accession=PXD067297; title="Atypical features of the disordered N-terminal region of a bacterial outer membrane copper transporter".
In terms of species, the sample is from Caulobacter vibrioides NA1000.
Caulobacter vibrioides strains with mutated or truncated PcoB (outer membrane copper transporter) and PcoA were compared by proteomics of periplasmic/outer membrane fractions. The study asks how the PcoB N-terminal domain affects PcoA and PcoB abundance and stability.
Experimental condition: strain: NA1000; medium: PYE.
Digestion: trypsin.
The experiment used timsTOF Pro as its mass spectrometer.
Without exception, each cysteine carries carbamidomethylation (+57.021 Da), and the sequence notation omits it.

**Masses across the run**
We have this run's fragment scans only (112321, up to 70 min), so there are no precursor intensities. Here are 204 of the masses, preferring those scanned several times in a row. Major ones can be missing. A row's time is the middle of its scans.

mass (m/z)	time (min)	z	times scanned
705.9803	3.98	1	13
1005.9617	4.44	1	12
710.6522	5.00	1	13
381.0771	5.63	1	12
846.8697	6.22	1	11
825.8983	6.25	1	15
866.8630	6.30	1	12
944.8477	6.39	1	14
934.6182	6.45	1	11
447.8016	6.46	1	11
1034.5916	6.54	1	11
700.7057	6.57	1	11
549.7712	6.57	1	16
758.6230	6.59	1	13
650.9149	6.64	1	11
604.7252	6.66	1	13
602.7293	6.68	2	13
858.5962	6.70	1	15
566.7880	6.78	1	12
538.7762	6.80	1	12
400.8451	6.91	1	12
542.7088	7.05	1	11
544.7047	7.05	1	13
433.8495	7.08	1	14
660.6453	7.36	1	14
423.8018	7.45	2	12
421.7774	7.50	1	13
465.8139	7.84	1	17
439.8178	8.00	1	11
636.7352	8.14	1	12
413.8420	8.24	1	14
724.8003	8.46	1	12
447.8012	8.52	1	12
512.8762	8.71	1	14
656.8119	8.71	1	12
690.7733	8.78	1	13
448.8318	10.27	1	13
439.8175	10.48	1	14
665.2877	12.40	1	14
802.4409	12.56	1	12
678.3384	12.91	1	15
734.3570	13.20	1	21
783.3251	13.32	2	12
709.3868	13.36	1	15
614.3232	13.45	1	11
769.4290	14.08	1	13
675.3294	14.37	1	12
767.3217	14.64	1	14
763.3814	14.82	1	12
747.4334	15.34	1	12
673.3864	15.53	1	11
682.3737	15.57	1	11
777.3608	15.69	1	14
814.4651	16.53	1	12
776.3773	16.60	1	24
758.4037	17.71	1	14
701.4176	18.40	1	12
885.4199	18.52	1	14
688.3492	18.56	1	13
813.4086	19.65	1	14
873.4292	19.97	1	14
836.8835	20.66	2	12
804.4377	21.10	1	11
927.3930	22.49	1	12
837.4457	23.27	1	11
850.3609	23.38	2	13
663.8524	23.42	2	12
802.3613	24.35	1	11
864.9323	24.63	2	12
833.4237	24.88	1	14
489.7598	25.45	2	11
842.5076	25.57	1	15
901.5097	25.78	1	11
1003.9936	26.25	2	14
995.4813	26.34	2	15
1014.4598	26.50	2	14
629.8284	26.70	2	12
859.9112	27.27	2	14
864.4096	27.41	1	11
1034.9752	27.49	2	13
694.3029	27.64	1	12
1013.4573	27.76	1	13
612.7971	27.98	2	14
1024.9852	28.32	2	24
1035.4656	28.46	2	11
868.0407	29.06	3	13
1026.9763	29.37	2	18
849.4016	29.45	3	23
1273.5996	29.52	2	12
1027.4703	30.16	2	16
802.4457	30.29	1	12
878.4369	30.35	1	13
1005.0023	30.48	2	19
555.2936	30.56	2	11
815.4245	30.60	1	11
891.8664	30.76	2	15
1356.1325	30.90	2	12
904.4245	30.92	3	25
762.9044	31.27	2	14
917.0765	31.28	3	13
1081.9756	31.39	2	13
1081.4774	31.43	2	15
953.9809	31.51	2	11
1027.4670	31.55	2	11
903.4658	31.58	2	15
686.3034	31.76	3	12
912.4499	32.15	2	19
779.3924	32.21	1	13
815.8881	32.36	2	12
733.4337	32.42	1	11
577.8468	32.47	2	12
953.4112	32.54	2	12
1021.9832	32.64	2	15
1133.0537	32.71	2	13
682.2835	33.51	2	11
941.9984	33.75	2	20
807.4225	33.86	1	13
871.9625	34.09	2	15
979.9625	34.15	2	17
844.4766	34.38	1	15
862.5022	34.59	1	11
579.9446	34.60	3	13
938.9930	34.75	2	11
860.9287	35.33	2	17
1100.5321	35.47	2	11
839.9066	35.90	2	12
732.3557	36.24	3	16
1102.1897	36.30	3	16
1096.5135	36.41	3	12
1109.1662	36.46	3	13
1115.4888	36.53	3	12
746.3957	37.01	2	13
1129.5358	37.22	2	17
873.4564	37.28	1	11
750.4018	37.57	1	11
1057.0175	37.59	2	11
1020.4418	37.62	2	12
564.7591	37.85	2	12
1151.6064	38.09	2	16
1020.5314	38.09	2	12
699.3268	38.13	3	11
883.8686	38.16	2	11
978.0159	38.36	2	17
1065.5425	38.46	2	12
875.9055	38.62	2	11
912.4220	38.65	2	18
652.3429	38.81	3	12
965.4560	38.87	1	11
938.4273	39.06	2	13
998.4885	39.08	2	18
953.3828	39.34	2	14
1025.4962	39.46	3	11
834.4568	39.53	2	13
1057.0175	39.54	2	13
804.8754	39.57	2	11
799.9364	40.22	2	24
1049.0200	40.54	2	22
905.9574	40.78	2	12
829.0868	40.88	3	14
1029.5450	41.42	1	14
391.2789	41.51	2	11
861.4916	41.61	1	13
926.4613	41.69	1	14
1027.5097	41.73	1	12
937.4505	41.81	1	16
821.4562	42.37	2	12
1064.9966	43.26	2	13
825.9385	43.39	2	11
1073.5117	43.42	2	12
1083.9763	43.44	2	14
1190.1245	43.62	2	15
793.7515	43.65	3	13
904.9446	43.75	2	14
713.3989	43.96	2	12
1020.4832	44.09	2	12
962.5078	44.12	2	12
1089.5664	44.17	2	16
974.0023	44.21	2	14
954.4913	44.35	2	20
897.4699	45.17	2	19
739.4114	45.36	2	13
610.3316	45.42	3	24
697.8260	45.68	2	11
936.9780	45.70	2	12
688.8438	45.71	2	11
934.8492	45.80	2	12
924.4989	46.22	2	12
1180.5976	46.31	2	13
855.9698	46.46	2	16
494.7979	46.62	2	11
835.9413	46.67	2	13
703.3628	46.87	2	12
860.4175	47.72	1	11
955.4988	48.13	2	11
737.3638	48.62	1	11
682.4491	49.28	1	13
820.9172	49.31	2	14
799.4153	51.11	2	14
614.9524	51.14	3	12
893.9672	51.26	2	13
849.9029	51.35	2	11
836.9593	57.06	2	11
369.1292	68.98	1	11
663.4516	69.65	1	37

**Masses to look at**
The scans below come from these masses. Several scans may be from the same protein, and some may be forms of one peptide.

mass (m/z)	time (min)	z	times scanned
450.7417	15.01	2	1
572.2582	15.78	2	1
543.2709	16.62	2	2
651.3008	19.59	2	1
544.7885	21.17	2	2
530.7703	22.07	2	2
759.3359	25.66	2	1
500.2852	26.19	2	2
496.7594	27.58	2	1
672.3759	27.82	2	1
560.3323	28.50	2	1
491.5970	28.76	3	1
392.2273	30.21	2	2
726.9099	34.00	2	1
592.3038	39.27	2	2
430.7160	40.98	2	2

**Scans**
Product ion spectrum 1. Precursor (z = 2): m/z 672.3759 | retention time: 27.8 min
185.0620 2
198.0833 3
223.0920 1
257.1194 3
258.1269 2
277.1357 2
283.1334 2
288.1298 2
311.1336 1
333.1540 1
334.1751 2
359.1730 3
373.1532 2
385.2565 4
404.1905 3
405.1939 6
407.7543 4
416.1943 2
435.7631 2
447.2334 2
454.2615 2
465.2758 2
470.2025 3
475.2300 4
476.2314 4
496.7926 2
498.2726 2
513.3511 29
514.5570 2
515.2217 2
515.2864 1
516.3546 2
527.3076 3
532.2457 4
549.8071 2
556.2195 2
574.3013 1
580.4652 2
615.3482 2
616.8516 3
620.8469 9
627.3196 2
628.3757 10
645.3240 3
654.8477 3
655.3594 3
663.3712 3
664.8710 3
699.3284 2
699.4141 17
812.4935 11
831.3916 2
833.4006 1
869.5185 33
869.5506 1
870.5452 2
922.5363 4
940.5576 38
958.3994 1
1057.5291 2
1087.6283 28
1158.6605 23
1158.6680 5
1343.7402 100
Leading candidate: NAAFAGLADKPIR - near certain
Source protein: Methyltransferase (CCNA_01246, A0A0H3C7H4)
Peak identities:
mz,ion
385.2565,y3+ +PIR
513.3511,y4+ +K
628.3757,y5+ +D
699.4141,y6+ +A
812.4935,y7+ +L
869.5185,y8+ +G
940.5576,y9+ +A
1087.6283,y10+ +F
1158.6605,y11+ +A
615.3482,y12++ +A
257.1194,b3+ +NAA
404.1905,b4+ +F
475.2300,b5+ +A
532.2457,b6+ +G
645.3240,b7+ +L
831.3916,b9+ +AD
922.5363,y9-H2O+
515.2217,b6-NH3+
627.3196,b7-H2O+
447.2334,a5+
663.3712,parent-H2O++
1343.7402,parent+
454.2615,int DKPI

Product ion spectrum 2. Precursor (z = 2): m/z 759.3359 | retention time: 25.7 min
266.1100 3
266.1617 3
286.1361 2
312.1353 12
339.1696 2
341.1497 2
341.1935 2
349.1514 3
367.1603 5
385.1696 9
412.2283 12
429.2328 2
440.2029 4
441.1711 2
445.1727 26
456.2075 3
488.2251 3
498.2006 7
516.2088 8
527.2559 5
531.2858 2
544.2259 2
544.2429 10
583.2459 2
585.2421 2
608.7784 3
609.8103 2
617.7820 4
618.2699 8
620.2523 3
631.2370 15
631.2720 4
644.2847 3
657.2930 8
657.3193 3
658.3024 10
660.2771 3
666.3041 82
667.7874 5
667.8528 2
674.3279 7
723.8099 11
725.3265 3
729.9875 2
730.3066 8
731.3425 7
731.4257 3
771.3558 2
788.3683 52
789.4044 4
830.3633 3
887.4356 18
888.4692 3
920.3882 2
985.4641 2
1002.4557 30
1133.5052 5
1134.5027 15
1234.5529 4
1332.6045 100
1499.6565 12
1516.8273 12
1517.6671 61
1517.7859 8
Leading candidate: ADPTMDVGGFDAGHK - near certain
Source protein: Homoserine dehydrogenase (CCNA_01447, A0A0H3C7Y3)
Peak identities:
mz,ion
341.1935,y3+ +GHK
412.2283,y4+ +A
527.2559,y5+ +D
674.3279,y6+ +F
731.3425,y7+ +G
788.3683,y8+ +G
887.4356,y9+ +V
1002.4557,y10+ +D
1133.5052,y11+ +M
1234.5529,y12+ +T
617.7820,y12++
666.3041,y13++ +P
723.8099,y14++ +D
385.1696,b4+
516.2088,b5+ +M
631.2370,b6+ +D
730.3066,b7+ +V
266.1617,y2-H2O+
657.2930,y6-NH3+
771.3558,y8-NH3+
608.7784,y12-H2O++
266.1100,b3-H2O+
367.1603,b4-H2O+
498.2006,b5-H2O+
1517.6671,parent+
445.1727,int DPTM
544.2429,int PTMDV

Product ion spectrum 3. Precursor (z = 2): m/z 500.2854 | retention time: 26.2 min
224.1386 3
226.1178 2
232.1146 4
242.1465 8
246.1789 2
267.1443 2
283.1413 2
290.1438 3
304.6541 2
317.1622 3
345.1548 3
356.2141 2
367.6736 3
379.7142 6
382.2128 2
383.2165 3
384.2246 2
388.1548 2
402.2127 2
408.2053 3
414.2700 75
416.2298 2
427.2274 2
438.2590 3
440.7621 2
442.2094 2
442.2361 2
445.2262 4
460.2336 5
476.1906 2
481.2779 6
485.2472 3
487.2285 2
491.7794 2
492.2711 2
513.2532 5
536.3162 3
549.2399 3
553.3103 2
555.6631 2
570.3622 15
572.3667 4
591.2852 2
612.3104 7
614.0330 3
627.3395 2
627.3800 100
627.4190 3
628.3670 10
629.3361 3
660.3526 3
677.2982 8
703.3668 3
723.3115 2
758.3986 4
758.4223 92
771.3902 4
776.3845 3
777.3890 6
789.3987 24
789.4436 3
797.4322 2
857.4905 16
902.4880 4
Leading candidate: AAVMGGVPAVK - near certain
Source protein: Homoserine dehydrogenase (CCNA_01447, A0A0H3C7Y3)
Peak identities:
mz,ion
246.1789,y2+ +VK
414.2700,y4+ +PA
570.3622,y6+ +GV
627.3800,y7+ +G
758.4223,y8+ +M
379.7142,y8++
857.4905,y9+ +V
242.1465,b3+ +AAV
487.2285,b6+ +MGG
224.1386,b3-H2O+

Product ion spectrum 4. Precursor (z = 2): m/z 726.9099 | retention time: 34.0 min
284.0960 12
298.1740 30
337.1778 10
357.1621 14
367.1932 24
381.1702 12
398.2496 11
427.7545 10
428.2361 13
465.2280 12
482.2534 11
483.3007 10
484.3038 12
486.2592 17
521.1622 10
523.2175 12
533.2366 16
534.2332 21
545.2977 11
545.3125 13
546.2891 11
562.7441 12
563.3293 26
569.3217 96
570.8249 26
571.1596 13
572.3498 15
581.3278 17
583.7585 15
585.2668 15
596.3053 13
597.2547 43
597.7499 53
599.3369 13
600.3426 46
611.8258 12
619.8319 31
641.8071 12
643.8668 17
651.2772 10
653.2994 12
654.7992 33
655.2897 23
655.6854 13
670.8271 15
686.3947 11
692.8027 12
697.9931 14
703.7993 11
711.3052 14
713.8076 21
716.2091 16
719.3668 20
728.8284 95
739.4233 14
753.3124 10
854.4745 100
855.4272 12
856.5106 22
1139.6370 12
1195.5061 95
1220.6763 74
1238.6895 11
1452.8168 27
Leading candidate: ITTPSVPANGIGLGR - very likely
Source protein: TonB-dependent receptor (CCNA_03096, A0A0H3CC95)
Peak identities:
mz,ion
572.3498,y6+
686.3947,y7+ +N
854.4745,y9+ +PA
569.3217,y12++ +PSV
1238.6895,y13+ +T
599.3369,b6+
1220.6763,y13-H2O+
298.1740,b3-H2O+
482.2534,b5-H2O+
581.3278,b6-H2O+
1452.8168,parent+

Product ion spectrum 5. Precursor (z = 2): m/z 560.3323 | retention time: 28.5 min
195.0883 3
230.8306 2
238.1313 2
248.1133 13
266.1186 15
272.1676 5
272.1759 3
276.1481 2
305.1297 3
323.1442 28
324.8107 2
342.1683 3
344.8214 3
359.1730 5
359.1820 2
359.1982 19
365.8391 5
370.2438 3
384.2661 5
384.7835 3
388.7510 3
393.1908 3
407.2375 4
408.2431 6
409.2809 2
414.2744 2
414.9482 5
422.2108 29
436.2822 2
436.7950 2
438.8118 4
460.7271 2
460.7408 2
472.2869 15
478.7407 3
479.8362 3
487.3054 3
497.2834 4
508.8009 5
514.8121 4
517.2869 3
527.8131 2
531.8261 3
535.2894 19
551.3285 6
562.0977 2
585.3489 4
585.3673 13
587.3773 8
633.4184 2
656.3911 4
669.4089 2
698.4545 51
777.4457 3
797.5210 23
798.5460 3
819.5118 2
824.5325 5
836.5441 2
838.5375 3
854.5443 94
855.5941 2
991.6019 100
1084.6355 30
Leading candidate: GAHGVLILSPR - near certain
Source protein: phosphoserine transaminase (CCNA_03323, A0A0H3CCZ2)
Peak identities:
mz,ion
272.1676,y2+ +PR
359.1982,y3+ +S
472.2869,y4+ +L
585.3673,y5+ +I
698.4545,y6+ +L
797.5210,y7+ +V
854.5443,y8+ +G
991.6019,y9+ +H
531.8261,y10++ +A
266.1186,b3+ +GAH
323.1442,b4+ +G
422.2108,b5+ +V
535.2894,b6+ +L
836.5441,y8-H2O+
487.3054,y9-H2O++
248.1133,b3-H2O+
305.1297,b4-H2O+
517.2869,b6-H2O+
238.1313,a3+
551.3285,parent-H2O++
195.0883,int HG
407.2375,int HGVL

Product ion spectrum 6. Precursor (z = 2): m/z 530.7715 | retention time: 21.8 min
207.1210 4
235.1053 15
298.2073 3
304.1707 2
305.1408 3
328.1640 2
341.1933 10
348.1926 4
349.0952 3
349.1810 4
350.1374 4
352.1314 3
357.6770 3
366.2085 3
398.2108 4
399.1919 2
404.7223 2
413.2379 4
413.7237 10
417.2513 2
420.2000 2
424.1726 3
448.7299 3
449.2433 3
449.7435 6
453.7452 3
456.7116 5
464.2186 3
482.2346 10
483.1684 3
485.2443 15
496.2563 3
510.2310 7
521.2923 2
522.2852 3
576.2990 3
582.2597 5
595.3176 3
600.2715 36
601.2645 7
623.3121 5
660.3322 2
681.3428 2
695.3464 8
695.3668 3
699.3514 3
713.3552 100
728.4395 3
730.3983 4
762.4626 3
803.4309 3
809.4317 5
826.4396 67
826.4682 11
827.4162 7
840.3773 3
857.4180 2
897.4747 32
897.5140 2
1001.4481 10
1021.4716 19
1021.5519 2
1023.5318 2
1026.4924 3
Leading candidate: YALLDSGHGK - near certain
Source protein: Methyltransferase (CCNA_01246, A0A0H3C7H4)
Peak identities:
mz,ion
341.1933,y3+ +HGK
398.2108,y4+ +G
485.2443,y5+ +S
600.2715,y6+ +D
713.3552,y7+ +L
826.4396,y8+ +L
413.7237,y8++
897.4747,y9+ +A
449.2433,y9++
235.1053,b2+ +YA
348.1926,b3+ +L
576.2990,b5+ +LD
857.4180,b8+ +SGH
582.2597,y6-H2O+
695.3464,y7-H2O+
404.7223,y8-H2O++
420.2000,b8-H2O++
413.2379,int ALLD

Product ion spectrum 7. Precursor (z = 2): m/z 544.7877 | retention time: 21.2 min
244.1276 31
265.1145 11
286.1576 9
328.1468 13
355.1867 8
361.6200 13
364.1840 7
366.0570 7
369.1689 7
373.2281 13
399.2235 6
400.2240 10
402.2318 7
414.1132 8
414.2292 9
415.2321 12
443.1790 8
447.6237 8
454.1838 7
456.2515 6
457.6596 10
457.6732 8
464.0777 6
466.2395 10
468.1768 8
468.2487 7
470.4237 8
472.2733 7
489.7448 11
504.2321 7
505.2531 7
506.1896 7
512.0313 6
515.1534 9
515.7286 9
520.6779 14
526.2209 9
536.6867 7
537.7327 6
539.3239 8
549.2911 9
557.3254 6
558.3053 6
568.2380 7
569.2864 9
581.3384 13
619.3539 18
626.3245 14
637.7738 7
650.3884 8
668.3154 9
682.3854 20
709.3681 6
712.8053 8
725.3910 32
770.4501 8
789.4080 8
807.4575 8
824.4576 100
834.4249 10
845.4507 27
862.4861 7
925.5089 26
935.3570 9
Leading candidate: YTVVRPEPQ - near certain
Source protein: Methyltransferase (CCNA_01246, A0A0H3C7H4)
Peak identities:
mz,ion
244.1276,y2+ +PQ
626.3245,y5+ +RPE
725.3910,y6+ +V
824.4576,y7+ +V
925.5089,y8+ +T
265.1145,b2+ +YT
364.1840,b3+ +V
619.3539,b5+ +VR
845.4507,b7+ +PE
414.2292,b7-H2O++

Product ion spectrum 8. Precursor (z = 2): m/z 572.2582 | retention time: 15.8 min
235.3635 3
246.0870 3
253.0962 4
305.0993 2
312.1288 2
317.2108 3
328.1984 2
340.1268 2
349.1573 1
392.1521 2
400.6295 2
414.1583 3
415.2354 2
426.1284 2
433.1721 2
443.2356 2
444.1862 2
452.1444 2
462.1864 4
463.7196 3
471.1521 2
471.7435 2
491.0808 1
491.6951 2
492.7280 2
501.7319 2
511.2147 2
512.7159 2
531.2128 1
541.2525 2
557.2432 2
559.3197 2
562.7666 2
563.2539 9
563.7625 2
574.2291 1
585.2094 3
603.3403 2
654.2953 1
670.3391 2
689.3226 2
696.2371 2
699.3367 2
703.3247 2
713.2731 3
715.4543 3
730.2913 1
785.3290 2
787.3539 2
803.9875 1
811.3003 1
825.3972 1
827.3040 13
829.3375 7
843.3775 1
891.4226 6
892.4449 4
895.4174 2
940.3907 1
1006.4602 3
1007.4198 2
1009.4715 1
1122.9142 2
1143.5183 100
Leading candidate: HDSMNAGNLGK - very likely
Source protein: TonB-dependent receptor (CCNA_03096, A0A0H3CC95)
Peak identities:
mz,ion
559.3197,y6+
891.4226,y9+ +SMN
1006.4602,y10+ +D
253.0962,b2+ +HD
340.1268,b3+ +S
585.2094,b5+ +MN
713.2731,b7+ +AG
827.3040,b8+ +N
414.1583,b8++
940.3907,b9+ +L
696.2371,b7-NH3+
462.1864,b9-NH3++
312.1288,a3+
563.2539,parent-H2O++
1143.5183,parent+

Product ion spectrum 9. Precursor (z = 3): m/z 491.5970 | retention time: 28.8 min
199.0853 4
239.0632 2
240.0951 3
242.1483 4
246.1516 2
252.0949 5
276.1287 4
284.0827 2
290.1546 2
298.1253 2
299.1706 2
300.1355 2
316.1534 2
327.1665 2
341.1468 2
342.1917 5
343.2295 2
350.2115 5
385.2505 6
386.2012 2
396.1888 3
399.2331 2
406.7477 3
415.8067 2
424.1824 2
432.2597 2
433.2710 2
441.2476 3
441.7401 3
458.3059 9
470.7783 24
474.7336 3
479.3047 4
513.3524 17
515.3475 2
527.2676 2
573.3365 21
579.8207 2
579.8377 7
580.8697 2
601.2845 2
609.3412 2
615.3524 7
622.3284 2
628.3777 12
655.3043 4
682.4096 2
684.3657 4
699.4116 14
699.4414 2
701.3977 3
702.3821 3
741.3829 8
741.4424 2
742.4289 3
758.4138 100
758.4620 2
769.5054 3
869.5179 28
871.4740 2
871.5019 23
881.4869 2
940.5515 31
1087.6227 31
Relative to scan 1, this peptide measures about 129.03 Da heavier. The peaks in common include scan 1's y3+, y4+, y5+, y6+, y8+, y9+, y10+ and y12++.
Leading candidate: ENAAFAGLADKPIR - near certain
Source protein: Methyltransferase (CCNA_01246, A0A0H3C7H4)
Peak identities:
mz,ion
385.2505,y3+ +PIR
513.3524,y4+ +K
628.3777,y5+ +D
699.4116,y6+ +A
350.2115,y6++
406.7477,y7++ +L
869.5179,y8+ +G
940.5515,y9+ +A
470.7783,y9++
1087.6227,y10+ +F
579.8377,y11++ +A
615.3524,y12++ +A
242.1483,int AGL

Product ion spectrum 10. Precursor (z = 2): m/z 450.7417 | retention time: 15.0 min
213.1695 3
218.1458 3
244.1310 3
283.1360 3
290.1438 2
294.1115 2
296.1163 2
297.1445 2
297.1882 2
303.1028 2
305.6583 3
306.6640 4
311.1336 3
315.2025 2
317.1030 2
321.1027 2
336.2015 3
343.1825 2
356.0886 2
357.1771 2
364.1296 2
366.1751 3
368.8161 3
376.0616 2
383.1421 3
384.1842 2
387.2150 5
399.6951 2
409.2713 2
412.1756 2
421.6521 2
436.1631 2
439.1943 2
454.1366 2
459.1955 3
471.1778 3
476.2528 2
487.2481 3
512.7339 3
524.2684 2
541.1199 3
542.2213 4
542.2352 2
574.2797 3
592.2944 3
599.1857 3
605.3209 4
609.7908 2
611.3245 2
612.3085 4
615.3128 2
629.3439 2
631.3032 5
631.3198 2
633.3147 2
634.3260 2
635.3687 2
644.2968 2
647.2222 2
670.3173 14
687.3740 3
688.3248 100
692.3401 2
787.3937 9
Leading candidate: LVGGSDGPAK - near certain
Source protein: Homoserine dehydrogenase (CCNA_01447, A0A0H3C7Y3)
Peak identities:
mz,ion
218.1458,y2+ +AK
315.2025,y3+ +P
487.2481,y5+ +DG
244.1310,y5++
574.2797,y6+ +S
631.3032,y7+ +G
688.3248,y8+ +G
787.3937,y9+ +V
670.3173,y8-H2O+

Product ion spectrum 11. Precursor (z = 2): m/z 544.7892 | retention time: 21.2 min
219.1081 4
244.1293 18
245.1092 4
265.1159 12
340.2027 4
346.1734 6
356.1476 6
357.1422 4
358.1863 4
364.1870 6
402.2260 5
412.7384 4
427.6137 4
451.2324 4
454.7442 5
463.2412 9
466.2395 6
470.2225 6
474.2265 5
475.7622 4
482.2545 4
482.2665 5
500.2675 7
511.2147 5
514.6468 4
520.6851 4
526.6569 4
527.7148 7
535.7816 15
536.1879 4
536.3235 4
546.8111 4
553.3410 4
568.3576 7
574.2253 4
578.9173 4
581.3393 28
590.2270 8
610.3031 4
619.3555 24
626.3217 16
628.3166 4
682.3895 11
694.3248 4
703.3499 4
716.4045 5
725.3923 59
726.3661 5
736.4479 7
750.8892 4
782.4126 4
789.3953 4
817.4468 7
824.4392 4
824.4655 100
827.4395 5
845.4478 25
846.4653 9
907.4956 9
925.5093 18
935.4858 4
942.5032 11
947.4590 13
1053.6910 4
The same precursor as scan 7 and at about the same time. The peaks in common include that scan's b3+, b5+, b7+, y2+, y5+, y6+, y7+ and y8+.
Leading candidate: YTVVRPEPQ - near certain
Source protein: Methyltransferase (CCNA_01246, A0A0H3C7H4)
Peak identities:
mz,ion
244.1293,y2+ +PQ
470.2225,y4+ +PE
626.3217,y5+ +R
725.3923,y6+ +V
824.4655,y7+ +V
412.7384,y7++
925.5093,y8+ +T
265.1159,b2+ +YT
364.1870,b3+ +V
619.3555,b5+ +VR
716.4045,b6+ +P
845.4478,b7+ +E
942.5032,b8+ +P
356.1476,y3-NH3+
907.4956,y8-H2O+
454.7442,y8-NH3++
346.1734,b3-H2O+
827.4395,b7-H2O+
463.2412,b8-NH3++
535.7816,parent-H2O++

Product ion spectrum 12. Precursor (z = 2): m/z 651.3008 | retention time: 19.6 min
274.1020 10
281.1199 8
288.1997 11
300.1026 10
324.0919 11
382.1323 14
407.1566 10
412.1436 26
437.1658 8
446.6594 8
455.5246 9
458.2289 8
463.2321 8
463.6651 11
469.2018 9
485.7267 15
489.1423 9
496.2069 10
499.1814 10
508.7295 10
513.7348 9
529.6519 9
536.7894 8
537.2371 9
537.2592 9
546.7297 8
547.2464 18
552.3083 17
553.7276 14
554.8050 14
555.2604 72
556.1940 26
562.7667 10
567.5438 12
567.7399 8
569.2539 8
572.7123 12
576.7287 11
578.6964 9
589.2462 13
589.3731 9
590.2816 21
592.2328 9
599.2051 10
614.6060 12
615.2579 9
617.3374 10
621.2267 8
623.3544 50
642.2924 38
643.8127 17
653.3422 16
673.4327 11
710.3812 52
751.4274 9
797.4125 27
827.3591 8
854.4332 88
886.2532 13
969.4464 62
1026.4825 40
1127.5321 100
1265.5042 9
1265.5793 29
Leading candidate: SSTGDGSSAYTIR - near certain
Source protein: TonB-dependent receptor (CCNA_03096, A0A0H3CC95)
Peak identities:
mz,ion
288.1997,y2+ +IR
552.3083,y4+ +YT
623.3544,y5+ +A
710.3812,y6+ +S
797.4125,y7+ +S
854.4332,y8+ +G
969.4464,y9+ +D
1026.4825,y10+ +G
1127.5321,y11+ +T
555.2604,y11-H2O++
642.2924,parent-H2O++
274.1020,int TGD

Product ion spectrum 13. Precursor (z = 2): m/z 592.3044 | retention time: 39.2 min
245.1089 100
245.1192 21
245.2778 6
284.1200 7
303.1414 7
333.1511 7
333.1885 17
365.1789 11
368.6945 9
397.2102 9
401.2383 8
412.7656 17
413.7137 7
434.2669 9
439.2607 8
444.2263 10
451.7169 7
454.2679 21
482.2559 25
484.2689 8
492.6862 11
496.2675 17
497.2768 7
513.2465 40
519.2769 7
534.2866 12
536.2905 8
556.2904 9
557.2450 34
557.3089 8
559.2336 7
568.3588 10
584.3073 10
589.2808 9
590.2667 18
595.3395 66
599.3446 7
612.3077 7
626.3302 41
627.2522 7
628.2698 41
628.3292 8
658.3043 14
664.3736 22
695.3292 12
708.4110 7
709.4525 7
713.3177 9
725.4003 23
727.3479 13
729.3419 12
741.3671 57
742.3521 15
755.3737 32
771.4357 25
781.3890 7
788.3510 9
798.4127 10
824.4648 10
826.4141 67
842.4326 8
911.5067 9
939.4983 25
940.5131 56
Leading candidate: VVDPAICALPE - near certain
Source protein: phosphoserine transaminase (CCNA_03323, A0A0H3CCZ2)
Peak identities:
mz,ion
245.1089,y2+ +PE
482.2559,b5+
595.3395,b6+ +I
755.3737,b7+ +C
826.4141,b8+ +A
939.4983,b9+ +L
798.4127,a8+
284.1200,int DPA
513.2465,int PAICA
626.3302,int PAICAL

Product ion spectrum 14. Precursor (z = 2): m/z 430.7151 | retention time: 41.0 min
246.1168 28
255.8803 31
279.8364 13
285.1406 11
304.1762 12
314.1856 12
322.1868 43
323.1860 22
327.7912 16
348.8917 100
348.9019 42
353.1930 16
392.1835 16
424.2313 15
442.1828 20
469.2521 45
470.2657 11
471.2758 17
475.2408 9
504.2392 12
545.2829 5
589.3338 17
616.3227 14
Leading candidate: HLAFFPE - very likely
Source protein: Methyltransferase (CCNA_01246, A0A0H3C7H4)
Peak identities:
mz,ion
392.1835,y3+ +FPE
322.1868,b3+ +HLA
469.2521,b4+ +F
616.3227,b5+ +F
304.1762,b3-H2O+

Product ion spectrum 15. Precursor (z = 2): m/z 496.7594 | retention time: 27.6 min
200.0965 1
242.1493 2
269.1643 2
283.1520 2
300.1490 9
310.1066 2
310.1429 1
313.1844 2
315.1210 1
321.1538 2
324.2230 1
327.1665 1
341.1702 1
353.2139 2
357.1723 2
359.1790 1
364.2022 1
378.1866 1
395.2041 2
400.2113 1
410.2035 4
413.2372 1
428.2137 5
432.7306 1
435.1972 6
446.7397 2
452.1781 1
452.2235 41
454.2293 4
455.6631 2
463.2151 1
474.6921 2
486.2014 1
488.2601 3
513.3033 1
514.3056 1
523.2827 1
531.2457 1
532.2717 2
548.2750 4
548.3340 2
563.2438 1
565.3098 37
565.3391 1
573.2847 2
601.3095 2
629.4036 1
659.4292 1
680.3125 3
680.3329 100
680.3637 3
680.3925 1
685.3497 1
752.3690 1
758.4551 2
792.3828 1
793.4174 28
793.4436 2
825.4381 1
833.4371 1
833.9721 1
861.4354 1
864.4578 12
Leading candidate: GAALDIGGYR - near certain
Source protein: phosphoserine transaminase (CCNA_03323, A0A0H3CCZ2)
Peak identities:
mz,ion
395.2041,y3+ +GYR
452.2235,y4+ +G
565.3098,y5+ +I
680.3329,y6+ +D
793.4174,y7+ +L
864.4578,y8+ +A
432.7306,y8++
313.1844,b4+
428.2137,b5+ +D
321.1538,y2-NH3+
435.1972,y4-NH3+
548.2750,y5-NH3+
410.2035,b5-H2O+
523.2827,b6-H2O+
413.2372,int ALDI

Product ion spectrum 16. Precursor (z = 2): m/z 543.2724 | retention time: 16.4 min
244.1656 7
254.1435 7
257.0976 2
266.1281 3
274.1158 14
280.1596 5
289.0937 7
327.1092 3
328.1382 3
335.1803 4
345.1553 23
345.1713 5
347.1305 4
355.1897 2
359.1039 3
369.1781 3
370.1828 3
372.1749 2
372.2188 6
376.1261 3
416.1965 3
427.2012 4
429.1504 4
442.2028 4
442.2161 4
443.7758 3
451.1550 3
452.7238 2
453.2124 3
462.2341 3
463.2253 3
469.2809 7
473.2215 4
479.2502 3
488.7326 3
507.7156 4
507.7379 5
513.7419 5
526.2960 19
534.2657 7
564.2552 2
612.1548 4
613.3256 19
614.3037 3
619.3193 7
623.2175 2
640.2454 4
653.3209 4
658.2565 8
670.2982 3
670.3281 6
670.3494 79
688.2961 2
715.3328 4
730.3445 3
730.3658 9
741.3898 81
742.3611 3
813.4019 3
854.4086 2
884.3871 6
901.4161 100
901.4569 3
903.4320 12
Leading candidate: ALCAGSGPQPK - near certain
Source protein: Methyltransferase (CCNA_01246, A0A0H3C7H4)
Peak identities:
mz,ion
244.1656,y2+ +PK
372.2188,y3+ +Q
469.2809,y4+ +P
526.2960,y5+ +G
613.3256,y6+ +S
670.3494,y7+ +G
741.3898,y8+ +A
901.4161,y9+ +C
345.1553,b3+ +ALC
416.1965,b4+ +A
473.2215,b5+ +G
653.3209,y7-NH3+
884.3871,y9-NH3+
442.2028,y9-H2O++
534.2657,parent-H2O++
289.0937,int CAG
376.1261,int CAGS

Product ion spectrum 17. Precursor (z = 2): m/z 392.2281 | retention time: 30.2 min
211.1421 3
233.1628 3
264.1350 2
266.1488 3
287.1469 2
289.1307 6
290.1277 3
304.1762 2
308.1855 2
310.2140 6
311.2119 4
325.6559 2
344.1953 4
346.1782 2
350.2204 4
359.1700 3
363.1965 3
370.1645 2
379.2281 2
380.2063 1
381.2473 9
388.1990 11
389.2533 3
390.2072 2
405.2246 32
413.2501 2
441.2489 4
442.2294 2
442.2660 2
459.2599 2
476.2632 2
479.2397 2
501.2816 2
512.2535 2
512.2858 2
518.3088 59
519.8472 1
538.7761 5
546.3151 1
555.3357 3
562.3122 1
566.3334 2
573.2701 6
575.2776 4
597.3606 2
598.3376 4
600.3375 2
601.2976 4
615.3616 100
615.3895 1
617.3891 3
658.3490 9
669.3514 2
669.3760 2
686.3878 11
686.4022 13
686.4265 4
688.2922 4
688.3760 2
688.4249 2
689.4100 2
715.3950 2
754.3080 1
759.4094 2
Leading candidate: PAPIVMR - very likely
Source protein: Methyltransferase (CCNA_01246, A0A0H3C7H4)
Peak identities:
mz,ion
405.2246,y3+ +VMR
518.3088,y4+ +I
615.3616,y5+ +P
308.1855,y5++
686.4022,y6+ +A
266.1488,b3+ +PAP
379.2281,b4+ +I
289.1307,y2-NH3+
388.1990,y3-NH3+
501.2816,y4-NH3+
598.3376,y5-NH3+
669.3760,y6-NH3+
211.1421,int PI
381.2473,int APIV
441.2489,int PIVM

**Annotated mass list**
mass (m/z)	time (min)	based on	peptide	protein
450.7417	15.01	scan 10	LVGGSDGPAK	Homoserine dehydrogenase (A0A0H3C7Y3)
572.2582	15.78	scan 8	HDSMNAGNLGK	TonB-dependent receptor (A0A0H3CC95)
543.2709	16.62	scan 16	ALCAGSGPQPK	Methyltransferase (A0A0H3C7H4)
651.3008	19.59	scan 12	SSTGDGSSAYTIR	TonB-dependent receptor (A0A0H3CC95)
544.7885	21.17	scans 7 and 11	YTVVRPEPQ	Methyltransferase (A0A0H3C7H4)
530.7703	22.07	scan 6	YALLDSGHGK	Methyltransferase (A0A0H3C7H4)
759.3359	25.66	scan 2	ADPTMDVGGFDAGHK	Homoserine dehydrogenase (A0A0H3C7Y3)
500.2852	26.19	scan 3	AAVMGGVPAVK	Homoserine dehydrogenase (A0A0H3C7Y3)
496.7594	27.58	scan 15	GAALDIGGYR	phosphoserine transaminase (A0A0H3CCZ2)
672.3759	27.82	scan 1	NAAFAGLADKPIR	Methyltransferase (A0A0H3C7H4)
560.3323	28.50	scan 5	GAHGVLILSPR	phosphoserine transaminase (A0A0H3CCZ2)
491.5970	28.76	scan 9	ENAAFAGLADKPIR	Methyltransferase (A0A0H3C7H4)
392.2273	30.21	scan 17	PAPIVMR	Methyltransferase (A0A0H3C7H4)
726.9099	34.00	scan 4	ITTPSVPANGIGLGR	TonB-dependent receptor (A0A0H3CC95)
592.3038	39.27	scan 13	VVDPAICALPE	phosphoserine transaminase (A0A0H3CCZ2)
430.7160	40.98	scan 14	HLAFFPE	Methyltransferase (A0A0H3C7H4)

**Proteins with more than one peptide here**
- Scans 1, 6, 7, 9, 11, 14, 16 and 17: 7 peptides of Methyltransferase (CCNA_01246, A0A0H3C7H4). These scans cover residues 7-13, 20-29, 37-45, 103-109, 123-133 and 170-183 of its 303 residues.
- Scans 2, 3 and 10: 3 peptides of Homoserine dehydrogenase (CCNA_01447, A0A0H3C7Y3). These scans cover residues 79-88, 131-141 and 192-206 of its 429 residues.
- Scans 4, 8 and 12: 3 peptides of TonB-dependent receptor (CCNA_03096, A0A0H3CC95). These scans cover residues 96-108, 292-302 and 802-816 of its 831 residues.
- Scans 5, 13 and 15: 3 peptides of phosphoserine transaminase (CCNA_03323, A0A0H3CCZ2). These scans cover residues 201-211, 319-329 and 347-356 of its 396 residues.